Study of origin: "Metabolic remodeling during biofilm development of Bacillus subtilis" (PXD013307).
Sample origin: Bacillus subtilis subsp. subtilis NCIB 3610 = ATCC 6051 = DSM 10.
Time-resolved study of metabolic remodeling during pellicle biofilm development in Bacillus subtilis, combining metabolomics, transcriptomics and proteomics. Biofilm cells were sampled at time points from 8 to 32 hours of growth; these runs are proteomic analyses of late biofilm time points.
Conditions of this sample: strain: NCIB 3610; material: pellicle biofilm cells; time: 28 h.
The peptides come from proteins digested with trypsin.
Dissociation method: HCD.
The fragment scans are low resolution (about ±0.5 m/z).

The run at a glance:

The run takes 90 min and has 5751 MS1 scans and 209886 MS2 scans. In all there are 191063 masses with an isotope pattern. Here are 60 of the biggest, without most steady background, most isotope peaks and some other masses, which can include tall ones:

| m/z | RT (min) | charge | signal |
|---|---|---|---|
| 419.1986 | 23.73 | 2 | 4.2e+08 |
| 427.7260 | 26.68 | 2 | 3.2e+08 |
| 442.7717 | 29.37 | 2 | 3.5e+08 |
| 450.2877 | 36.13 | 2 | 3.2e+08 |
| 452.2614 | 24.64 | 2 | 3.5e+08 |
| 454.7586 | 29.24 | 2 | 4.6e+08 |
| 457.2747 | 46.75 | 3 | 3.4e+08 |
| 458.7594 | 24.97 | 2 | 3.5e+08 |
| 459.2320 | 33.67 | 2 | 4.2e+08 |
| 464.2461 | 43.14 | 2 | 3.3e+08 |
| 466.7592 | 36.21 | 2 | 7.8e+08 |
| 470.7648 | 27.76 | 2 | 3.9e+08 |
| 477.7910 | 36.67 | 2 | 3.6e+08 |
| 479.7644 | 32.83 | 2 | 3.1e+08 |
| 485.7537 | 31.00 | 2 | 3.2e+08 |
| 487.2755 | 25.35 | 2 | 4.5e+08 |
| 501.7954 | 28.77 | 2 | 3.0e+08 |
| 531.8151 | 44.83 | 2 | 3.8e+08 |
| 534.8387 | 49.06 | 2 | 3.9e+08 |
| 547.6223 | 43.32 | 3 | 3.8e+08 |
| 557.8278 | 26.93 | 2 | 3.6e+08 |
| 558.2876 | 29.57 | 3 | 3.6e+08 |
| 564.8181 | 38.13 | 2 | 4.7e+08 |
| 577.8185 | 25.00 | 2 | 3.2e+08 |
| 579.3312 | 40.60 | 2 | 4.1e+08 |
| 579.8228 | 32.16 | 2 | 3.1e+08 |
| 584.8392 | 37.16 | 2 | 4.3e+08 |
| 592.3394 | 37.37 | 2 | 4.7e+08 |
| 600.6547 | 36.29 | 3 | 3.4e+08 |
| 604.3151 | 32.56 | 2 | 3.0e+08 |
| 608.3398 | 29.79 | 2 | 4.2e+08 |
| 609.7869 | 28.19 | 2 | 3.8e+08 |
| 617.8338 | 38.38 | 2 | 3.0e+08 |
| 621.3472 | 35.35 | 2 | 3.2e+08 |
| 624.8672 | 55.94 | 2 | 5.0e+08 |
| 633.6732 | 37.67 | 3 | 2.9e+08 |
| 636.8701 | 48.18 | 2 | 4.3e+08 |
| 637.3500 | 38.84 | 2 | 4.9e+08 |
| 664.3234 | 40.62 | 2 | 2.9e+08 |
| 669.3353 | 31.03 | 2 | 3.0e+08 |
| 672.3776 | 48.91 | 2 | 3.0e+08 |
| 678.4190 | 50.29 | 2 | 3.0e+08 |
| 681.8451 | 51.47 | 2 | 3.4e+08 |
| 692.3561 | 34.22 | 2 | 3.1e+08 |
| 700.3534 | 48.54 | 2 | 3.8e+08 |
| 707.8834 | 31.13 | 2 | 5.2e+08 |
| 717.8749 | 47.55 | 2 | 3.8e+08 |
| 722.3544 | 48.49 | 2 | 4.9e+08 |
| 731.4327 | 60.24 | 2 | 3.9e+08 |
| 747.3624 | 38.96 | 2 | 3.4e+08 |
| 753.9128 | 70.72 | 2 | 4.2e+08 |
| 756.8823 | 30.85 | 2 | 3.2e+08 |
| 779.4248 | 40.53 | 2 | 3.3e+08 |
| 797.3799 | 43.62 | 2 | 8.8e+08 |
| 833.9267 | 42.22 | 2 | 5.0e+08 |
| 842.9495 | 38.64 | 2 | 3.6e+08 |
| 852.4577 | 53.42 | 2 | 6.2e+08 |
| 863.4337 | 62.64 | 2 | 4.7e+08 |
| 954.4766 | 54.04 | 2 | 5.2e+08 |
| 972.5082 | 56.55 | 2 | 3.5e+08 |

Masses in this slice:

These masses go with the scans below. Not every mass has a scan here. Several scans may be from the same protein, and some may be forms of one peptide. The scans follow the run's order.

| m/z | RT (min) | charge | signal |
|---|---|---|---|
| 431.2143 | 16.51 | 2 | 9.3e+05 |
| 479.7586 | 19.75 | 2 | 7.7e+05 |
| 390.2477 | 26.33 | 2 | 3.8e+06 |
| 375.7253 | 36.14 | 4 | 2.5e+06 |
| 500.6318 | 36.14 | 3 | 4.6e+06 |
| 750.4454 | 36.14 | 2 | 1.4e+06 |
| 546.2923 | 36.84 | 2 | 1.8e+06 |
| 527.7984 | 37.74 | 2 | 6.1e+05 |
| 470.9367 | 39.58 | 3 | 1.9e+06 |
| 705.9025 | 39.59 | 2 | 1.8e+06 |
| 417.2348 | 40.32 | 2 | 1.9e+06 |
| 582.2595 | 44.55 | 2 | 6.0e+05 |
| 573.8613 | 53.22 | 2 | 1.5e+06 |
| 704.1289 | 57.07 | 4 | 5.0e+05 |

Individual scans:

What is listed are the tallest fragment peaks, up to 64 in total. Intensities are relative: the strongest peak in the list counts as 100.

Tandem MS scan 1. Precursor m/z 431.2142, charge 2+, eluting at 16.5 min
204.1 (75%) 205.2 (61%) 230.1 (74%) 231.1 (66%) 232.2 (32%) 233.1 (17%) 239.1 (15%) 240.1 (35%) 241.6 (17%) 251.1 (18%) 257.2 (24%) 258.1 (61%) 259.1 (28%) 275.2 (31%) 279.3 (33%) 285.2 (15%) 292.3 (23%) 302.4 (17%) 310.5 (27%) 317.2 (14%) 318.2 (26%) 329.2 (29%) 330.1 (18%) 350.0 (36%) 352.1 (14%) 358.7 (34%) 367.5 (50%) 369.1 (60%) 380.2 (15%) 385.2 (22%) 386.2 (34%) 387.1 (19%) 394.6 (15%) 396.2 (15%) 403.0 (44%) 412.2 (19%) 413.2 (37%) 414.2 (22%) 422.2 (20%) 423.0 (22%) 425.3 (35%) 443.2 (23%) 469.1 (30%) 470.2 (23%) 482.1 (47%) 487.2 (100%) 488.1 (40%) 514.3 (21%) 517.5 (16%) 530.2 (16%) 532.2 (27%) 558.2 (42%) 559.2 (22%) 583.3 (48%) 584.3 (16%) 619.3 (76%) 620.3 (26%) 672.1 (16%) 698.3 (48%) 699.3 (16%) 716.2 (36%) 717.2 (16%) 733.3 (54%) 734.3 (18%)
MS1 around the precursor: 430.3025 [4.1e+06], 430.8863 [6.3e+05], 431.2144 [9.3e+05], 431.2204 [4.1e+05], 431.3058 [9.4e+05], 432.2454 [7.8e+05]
Interpreted peaks: 369.1 is y3 +HGR, 482.1 is y4 +I, 241.6 is y4^2+, 583.3 is y5 +T, 292.3 is y5^2+, 698.3 is y6 +D, 380.2 is b3 +YDT, 251.1 is a2, 352.1 is a3 or y3-NH3, 422.2 is prec-H2O^2+, 584.3 is y5 isotope, 699.3 is y6 isotope
Suggested sequence: YDTIHGR
Confidence in the match: 75%
Source protein: Glyceraldehyde-3-phosphate dehydrogenase 2 (gapB, O34425), if the peptide is right

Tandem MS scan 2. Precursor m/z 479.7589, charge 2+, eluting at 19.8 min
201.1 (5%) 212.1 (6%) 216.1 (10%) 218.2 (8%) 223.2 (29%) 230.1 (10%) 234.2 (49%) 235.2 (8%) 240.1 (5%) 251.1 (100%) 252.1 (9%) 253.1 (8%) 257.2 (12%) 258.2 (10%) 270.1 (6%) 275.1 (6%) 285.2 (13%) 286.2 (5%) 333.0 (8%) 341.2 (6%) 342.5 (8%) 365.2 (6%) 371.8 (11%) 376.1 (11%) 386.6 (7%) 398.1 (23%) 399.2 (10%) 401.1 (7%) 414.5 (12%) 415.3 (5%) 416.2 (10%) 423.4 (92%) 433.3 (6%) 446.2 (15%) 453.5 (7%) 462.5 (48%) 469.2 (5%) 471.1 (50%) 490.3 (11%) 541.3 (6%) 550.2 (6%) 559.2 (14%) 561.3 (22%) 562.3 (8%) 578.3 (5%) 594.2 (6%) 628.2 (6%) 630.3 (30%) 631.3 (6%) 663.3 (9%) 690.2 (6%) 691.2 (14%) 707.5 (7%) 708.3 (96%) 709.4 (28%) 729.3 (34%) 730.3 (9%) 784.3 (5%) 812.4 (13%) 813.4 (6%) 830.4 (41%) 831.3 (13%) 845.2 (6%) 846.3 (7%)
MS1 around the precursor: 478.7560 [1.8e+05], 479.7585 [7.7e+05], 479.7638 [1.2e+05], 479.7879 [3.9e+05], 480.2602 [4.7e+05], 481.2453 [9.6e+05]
Interpreted peaks: 275.1 is y2 +QK, 376.1 is y3 +T, 490.3 is y4 +N, 561.3 is y5 +A, 708.3 is y6 +F, 423.4 is y7^2+ +H, 251.1 is b2 +LH, 398.1 is b3 +F, 469.2 is b4 +A, 812.4 is b7 +NTQ, 257.2 is y2-H2O, 223.2 is a2, 471.1 is prec-H2O^2+, 562.3 is y5 isotope, 709.4 is y6 isotope, 813.4 is b7 isotope
Suggested sequence: LHFANTQK
Confidence in the match: 99%
Source protein: Ribonuclease HIII (rnhC, P94541)

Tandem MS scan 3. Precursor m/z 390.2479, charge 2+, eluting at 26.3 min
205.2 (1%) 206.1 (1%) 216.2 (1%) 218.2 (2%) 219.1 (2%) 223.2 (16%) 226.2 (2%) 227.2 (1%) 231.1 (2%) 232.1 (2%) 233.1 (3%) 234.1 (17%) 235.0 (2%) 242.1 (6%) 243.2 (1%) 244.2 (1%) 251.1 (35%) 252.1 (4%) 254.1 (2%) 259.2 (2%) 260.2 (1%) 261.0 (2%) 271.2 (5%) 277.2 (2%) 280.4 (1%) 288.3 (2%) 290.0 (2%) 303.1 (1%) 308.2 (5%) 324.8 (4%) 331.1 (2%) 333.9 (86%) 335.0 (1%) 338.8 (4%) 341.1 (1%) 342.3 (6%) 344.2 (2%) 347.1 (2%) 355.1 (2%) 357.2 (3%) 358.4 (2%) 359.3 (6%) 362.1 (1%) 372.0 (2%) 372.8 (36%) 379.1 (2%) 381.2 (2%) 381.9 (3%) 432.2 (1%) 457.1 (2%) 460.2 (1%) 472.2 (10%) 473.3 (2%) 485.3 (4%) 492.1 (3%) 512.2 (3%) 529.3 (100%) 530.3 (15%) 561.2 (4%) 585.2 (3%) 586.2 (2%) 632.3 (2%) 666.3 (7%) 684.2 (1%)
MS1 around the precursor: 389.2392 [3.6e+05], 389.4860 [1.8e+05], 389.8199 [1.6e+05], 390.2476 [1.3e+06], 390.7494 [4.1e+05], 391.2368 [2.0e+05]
Interpreted peaks: 359.3 is y3 +ALR, 472.2 is y4 +L, 529.3 is y5 +G, 666.3 is y6 +H, 333.9 is y6^2+, 251.1 is b2 +LH, 308.2 is b3 +G, 271.2 is y2-NH3, 512.2 is y5-NH3, 233.1 is b2-H2O, 234.1 is b2-NH3, 290.0 is b3-H2O, 223.2 is a2, 381.2 is prec-H2O^2+, 473.3 is y4 isotope, 530.3 is y5 isotope
Suggested sequence: LHGLALR
Confidence in the match: 99%
Source protein: Glyceraldehyde-3-phosphate dehydrogenase 2 (gapB, O34425)

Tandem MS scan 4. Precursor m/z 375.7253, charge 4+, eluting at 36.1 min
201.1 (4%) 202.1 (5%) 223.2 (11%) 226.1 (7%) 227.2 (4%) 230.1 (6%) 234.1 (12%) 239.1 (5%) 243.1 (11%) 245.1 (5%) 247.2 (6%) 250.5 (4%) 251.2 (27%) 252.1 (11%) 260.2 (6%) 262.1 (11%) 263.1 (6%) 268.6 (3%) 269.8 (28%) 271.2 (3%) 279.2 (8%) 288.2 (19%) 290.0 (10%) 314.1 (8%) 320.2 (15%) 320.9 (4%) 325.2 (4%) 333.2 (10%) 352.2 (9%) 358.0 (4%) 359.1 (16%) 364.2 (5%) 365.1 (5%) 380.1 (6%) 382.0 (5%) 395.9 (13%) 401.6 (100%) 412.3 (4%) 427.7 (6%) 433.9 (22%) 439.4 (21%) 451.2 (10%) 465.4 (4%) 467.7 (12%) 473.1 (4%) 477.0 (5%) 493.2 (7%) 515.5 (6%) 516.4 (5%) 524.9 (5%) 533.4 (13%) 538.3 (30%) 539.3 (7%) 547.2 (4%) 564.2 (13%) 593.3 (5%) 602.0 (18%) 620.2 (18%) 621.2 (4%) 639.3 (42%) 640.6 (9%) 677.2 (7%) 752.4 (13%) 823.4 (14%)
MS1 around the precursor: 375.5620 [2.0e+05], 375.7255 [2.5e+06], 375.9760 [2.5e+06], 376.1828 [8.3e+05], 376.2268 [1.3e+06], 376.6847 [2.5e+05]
Interpreted peaks: 288.2 is y2 +LR, 538.3 is y4 +HL, 639.3 is y5 +T, 320.2 is y5^2+, 752.4 is y6 +I, 823.4 is y7 +A, 412.3 is y7^2+, 533.4 is y9^2+ +NQ, 602.0 is y10^2+ +H, 401.6 is y10^3+, 439.4 is y11^3+ +L, 677.2 is b6, 271.2 is y2-NH3, 539.3 is y4 isotope
Suggested sequence: ALLHNQAITHLLR
Confidence in the match: 99%
Source protein: Ribonuclease HIII (rnhC, P94541)

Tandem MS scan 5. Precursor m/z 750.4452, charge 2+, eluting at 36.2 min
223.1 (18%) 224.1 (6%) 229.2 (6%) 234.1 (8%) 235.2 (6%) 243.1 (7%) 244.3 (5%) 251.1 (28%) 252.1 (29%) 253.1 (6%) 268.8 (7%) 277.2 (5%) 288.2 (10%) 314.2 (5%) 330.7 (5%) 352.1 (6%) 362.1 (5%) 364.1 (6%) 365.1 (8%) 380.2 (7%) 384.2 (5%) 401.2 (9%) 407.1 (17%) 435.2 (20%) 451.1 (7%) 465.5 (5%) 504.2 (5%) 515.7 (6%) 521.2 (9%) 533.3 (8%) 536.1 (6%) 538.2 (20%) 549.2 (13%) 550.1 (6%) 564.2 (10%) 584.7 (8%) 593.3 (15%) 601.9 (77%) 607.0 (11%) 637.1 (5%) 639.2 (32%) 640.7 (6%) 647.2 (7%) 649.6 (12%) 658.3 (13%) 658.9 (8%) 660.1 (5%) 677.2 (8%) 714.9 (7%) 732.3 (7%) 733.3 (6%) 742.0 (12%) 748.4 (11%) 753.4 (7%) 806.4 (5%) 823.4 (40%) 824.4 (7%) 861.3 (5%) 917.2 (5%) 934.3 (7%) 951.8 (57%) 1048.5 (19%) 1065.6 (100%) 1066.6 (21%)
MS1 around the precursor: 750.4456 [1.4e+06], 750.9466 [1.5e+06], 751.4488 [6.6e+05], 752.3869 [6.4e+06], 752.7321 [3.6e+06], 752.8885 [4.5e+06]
The same neutral mass as scan 4, at another charge and at about the same time. The peaks in common include scan 4's b6, y2, y4, y5, y7, y9^2+ and y10^2+.
Interpreted peaks: 288.2 is y2 +LR, 401.2 is y3 +L, 538.2 is y4 +H, 639.2 is y5 +T, 823.4 is y7 +AI, 1065.6 is y9 +NQ, 533.3 is y9^2+, 601.9 is y10^2+ +H, 658.3 is y11^2+ +L, 714.9 is y12^2+ +L, 435.2 is b4, 549.2 is b5 +N, 677.2 is b6 +Q, 748.4 is b7 +A, 607.0 is b11^2+, 384.2 is y3-NH3, 806.4 is y7-NH3, 1048.5 is y9-NH3, 407.1 is a4, 521.2 is a5 or y4-NH3, 824.4 is y7 isotope, 1066.6 is y9 isotope
Suggested sequence: ALLHNQAITHLLR
Confidence in the match: 99%
Source protein: Ribonuclease HIII (rnhC, P94541)

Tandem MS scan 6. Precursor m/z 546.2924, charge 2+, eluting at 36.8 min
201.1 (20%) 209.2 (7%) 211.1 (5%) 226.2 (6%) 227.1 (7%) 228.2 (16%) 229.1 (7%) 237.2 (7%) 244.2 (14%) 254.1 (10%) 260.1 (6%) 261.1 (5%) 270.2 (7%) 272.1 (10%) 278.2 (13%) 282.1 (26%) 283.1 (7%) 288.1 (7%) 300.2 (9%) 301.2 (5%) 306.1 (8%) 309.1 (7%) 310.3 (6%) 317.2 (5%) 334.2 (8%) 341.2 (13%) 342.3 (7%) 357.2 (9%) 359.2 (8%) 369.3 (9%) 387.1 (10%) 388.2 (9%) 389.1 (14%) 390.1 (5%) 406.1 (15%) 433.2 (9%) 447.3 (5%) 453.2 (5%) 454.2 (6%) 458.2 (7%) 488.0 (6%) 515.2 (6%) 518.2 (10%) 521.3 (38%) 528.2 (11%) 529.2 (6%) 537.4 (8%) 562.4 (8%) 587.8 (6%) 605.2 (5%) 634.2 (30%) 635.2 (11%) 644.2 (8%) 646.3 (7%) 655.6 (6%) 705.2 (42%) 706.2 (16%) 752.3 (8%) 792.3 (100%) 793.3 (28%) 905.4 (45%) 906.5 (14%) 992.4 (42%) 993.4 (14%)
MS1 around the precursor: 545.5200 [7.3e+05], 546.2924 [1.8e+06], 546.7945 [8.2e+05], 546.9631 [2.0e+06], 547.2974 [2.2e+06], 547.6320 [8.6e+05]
Interpreted peaks: 278.2 is y2 +MK, 406.1 is y3 +Q, 521.3 is y4 +D, 634.2 is y5 +I, 705.2 is y6 +A, 792.3 is y7 +S, 905.4 is y8 +L, 453.2 is y8^2+, 992.4 is y9 +S, 300.2 is b3 +VSL, 387.1 is b4 +S, 458.2 is b5 +A, 260.1 is y2-H2O, 389.1 is y3-NH3, 282.1 is b3-H2O, 369.3 is b4-H2O, 272.1 is a3, 359.2 is a4, 537.4 is prec-H2O^2+, 390.1 is y3-NH3 isotope, 635.2 is y5 isotope, 706.2 is y6 isotope, 793.3 is y7 isotope, 906.5 is y8 isotope, 993.4 is y9 isotope
Suggested sequence: VSLSAIDQMK
Confidence in the match: 99%
Source protein: Ribonuclease HIII (rnhC, P94541)

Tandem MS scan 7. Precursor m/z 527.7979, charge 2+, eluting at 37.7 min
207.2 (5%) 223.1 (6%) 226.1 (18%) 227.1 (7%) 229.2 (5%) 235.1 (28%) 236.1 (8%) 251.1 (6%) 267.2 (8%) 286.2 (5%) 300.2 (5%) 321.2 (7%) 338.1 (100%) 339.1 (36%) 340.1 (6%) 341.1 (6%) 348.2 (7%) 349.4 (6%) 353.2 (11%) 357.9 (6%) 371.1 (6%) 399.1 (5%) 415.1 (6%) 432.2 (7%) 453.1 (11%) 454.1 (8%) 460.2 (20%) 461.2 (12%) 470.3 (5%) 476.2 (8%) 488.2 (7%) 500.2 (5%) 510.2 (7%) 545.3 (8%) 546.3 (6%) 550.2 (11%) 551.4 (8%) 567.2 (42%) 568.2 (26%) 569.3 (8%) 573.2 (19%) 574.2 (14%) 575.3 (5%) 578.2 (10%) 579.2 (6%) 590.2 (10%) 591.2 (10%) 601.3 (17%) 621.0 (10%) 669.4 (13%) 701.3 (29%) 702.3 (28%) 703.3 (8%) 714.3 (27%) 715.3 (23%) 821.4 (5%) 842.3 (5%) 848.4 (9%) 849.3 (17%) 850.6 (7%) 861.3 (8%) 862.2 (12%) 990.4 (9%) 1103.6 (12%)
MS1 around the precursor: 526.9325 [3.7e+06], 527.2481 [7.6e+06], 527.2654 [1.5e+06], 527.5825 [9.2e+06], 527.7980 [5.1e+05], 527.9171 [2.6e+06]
Interpreted peaks: 488.2 is y4, 601.3 is y5 +I, 714.3 is y6 +I, 842.3 is y7 +Q, 567.2 is b5, 550.2 is b5-NH3, 862.2 is b8-H2O
Suggested sequence: DPQIIEIAR
Confidence in the match: 95%
Source protein: Ribonuclease HIII (rnhC, P94541)

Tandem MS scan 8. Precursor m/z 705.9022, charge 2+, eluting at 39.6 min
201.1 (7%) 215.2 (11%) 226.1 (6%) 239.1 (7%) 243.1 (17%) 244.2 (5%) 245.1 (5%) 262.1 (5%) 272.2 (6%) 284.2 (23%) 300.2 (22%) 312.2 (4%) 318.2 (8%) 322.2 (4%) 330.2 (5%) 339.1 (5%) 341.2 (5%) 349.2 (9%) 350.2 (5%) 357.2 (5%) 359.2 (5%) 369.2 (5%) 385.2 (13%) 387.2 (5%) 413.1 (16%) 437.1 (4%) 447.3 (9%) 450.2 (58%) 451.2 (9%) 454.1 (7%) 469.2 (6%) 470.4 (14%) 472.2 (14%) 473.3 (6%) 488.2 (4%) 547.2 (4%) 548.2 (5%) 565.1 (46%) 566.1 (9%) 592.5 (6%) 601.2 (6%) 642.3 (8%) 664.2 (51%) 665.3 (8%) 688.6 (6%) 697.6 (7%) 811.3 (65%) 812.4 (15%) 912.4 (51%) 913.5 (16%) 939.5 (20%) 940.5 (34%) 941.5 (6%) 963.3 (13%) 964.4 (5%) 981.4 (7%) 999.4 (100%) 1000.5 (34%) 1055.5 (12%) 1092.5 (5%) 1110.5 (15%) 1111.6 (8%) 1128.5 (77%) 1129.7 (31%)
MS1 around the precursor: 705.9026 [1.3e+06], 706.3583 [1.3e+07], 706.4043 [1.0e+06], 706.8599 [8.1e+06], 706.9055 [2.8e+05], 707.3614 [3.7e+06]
Interpreted peaks: 359.2 is y3 +IAR, 488.2 is y4 +E, 601.2 is y5 +I, 939.5 is y8 +PQI, 357.2 is b3 +DLK, 472.2 is b4 +D, 341.2 is y3-H2O, 339.1 is b3-H2O, 454.1 is b4-H2O, 201.1 is a2, 470.4 is y8^2+ or y4-H2O
Suggested sequence: DLKDPQIIEIAR
Confidence in the match: 90%
Source protein: Ribonuclease HIII (rnhC, P94541)

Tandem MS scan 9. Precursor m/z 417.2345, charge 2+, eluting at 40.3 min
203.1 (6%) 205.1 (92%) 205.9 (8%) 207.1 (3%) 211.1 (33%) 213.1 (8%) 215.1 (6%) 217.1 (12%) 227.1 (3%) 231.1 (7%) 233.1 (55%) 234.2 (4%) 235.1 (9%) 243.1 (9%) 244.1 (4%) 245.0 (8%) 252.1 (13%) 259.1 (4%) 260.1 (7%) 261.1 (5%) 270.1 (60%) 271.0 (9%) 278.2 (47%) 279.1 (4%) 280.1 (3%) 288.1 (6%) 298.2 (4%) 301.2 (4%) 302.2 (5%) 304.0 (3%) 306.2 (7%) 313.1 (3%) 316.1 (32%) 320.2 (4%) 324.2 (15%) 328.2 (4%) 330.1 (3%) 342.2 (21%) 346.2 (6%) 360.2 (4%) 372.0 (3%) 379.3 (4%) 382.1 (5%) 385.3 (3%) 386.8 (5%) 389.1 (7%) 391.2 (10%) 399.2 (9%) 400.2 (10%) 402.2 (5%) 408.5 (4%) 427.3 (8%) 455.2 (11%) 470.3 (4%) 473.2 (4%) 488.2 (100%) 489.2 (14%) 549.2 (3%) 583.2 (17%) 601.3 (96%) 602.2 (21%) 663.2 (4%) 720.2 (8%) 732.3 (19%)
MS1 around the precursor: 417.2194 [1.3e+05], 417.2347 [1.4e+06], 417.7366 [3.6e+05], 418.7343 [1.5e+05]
Interpreted peaks: 278.2 is y2 +MK, 391.2 is y3 +L, 488.2 is y4 +P, 601.3 is y5 +L, 732.3 is y6 +M, 233.1 is b2 +TM, 346.2 is b3 +L, 260.1 is y2-H2O, 328.2 is b3-H2O, 205.1 is a2, 489.2 is y4 isotope, 602.2 is y5 isotope
Suggested sequence: TMLPLMK
Confidence in the match: 99%
Source protein: Ribonuclease HIII (rnhC, P94541)

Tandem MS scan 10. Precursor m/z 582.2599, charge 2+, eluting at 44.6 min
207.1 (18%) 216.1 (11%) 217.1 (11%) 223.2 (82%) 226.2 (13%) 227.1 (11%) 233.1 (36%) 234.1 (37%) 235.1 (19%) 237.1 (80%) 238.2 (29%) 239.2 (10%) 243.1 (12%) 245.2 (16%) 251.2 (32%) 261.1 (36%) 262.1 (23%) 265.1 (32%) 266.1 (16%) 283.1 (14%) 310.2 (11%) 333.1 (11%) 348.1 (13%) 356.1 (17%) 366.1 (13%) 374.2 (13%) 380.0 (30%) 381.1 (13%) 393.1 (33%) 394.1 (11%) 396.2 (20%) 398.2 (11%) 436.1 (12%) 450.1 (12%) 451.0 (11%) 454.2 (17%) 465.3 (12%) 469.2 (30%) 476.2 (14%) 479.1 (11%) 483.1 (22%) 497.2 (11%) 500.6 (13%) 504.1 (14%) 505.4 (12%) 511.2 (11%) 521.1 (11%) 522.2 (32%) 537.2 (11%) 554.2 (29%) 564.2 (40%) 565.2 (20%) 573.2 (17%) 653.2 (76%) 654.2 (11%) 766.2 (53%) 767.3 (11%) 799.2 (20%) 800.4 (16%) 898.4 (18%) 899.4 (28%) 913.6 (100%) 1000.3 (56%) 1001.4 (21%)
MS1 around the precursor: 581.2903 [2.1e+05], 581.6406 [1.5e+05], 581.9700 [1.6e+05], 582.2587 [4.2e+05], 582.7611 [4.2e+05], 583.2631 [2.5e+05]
Interpreted peaks: 262.1 is y2 +DK, 393.1 is y3 +M, 522.2 is y4 +E, 653.2 is y5 +M, 766.2 is y6 +L, 1000.3 is y8 +SF, 251.2 is b2 +YS, 398.2 is b3 +F, 511.2 is b4 +L, 504.1 is y4-H2O, 233.1 is b2-H2O, 380.0 is b3-H2O, 223.2 is a2, 573.2 is prec-H2O^2+, 394.1 is y3 isotope, 654.2 is y5 isotope, 767.3 is y6 isotope, 1001.4 is y8 isotope
Suggested sequence: YSFLMEMDK
Confidence in the match: 99%
Source protein: Ribonuclease HIII (rnhC, P94541)

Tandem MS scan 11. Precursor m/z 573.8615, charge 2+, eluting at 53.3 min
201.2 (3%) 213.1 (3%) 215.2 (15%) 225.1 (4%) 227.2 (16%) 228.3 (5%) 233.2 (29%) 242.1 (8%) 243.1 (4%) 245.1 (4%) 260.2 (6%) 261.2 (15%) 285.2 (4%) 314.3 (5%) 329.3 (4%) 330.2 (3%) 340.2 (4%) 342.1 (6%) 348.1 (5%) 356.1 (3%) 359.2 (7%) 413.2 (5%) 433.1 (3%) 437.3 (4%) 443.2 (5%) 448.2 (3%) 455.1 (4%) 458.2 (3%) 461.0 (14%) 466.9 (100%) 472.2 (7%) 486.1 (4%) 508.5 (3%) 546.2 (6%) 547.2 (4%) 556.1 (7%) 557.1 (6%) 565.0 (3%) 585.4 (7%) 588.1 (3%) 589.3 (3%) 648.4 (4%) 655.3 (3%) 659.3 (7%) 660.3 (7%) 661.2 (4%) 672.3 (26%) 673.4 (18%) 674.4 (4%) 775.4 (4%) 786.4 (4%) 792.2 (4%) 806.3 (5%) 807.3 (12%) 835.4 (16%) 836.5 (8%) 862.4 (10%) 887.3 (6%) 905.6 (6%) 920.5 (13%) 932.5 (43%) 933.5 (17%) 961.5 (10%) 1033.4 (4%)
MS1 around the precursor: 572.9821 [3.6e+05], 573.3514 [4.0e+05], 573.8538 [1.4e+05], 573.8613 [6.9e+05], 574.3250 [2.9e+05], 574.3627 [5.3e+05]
Interpreted peaks: 260.2 is y2 +LK, 359.2 is y3 +V, 472.2 is y4 +L, 585.4 is y5 +L, 672.3 is y6 +S, 835.4 is y7 +Y, 932.5 is y8 +P, 466.9 is y8^2+, 215.2 is b2 +TI, 242.1 is y2-H2O, 342.1 is y3-NH3, 655.3 is y6-NH3, 836.5 is y7 isotope, 933.5 is y8 isotope
Suggested sequence: TIPYSLLVLK
Confidence in the match: 98%
Source protein: Ribonuclease HIII (rnhC, P94541)

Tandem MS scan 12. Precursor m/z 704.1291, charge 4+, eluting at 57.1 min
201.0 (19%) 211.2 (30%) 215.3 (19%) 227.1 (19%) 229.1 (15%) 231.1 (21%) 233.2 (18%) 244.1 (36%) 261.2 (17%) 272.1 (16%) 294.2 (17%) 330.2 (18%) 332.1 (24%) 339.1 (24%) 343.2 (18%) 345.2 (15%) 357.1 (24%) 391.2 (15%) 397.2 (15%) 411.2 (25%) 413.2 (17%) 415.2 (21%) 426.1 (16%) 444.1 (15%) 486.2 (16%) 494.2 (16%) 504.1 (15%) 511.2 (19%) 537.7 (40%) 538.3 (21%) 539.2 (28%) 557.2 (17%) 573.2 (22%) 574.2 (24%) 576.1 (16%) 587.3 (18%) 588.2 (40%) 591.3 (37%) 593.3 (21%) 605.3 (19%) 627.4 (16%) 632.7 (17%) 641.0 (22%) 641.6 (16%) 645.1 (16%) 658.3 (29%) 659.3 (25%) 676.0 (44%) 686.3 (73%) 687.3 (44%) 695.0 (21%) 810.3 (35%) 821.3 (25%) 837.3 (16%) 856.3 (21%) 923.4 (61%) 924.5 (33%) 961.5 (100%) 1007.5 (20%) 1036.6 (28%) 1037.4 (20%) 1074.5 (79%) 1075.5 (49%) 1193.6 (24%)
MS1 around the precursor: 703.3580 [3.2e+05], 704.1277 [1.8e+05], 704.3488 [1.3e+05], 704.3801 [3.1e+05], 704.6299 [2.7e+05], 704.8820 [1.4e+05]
Interpreted peaks: 397.2 is y3 +HLK, 511.2 is y4 +N, 658.3 is y5 +F, 821.3 is y6 +Y, 411.2 is y6^2+, 1074.5 is y9 +PGV, 537.7 is y9^2+, 229.1 is b2 +LD, 810.3 is b8, 923.4 is b9 +I, 1036.6 is b10 +L, 494.2 is y4-NH3, 201.0 is a2, 357.1 is a4, 593.3 is b6-NH3 or y15^3+, 924.5 is b9 isotope, 1037.4 is b10 isotope, 1075.5 is y9 isotope
Suggested sequence: LDGVKPEAILIDQFAEPGVYFNHLK
Confidence in the match: 90%
Source protein: Ribonuclease HIII (rnhC, P94541)

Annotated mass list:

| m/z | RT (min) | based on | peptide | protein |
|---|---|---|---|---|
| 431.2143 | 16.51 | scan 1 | YDTIHGR (uncertain) | gapB, if the peptide is right |
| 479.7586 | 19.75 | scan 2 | LHFANTQK | rnhC |
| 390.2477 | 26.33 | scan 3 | LHGLALR | gapB |
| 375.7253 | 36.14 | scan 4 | ALLHNQAITHLLR | rnhC |
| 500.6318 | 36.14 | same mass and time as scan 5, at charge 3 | ALLHNQAITHLLR | rnhC |
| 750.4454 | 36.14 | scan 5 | ALLHNQAITHLLR | rnhC |
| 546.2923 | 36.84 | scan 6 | VSLSAIDQMK | rnhC |
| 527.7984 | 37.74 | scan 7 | DPQIIEIAR | rnhC |
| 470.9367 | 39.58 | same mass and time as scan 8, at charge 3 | DLKDPQIIEIAR | rnhC |
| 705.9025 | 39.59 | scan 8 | DLKDPQIIEIAR | rnhC |
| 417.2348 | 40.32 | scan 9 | TMLPLMK | rnhC |
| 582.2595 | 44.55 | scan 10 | YSFLMEMDK | rnhC |
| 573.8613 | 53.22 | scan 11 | TIPYSLLVLK | rnhC |
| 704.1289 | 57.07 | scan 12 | LDGVKPEAILIDQFAEPGVYFNHLK | rnhC |

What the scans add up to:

- Scans 2, 4, 5, 6, 7, 8, 9, 10, 11 and 12: 9 peptides of Ribonuclease HIII (rnhC, P94541). These scans cover residues 8-17, 121-127, 136-147, 152-161, 180-192, 194-218, 249-257 and 296-303 of its 313 residues.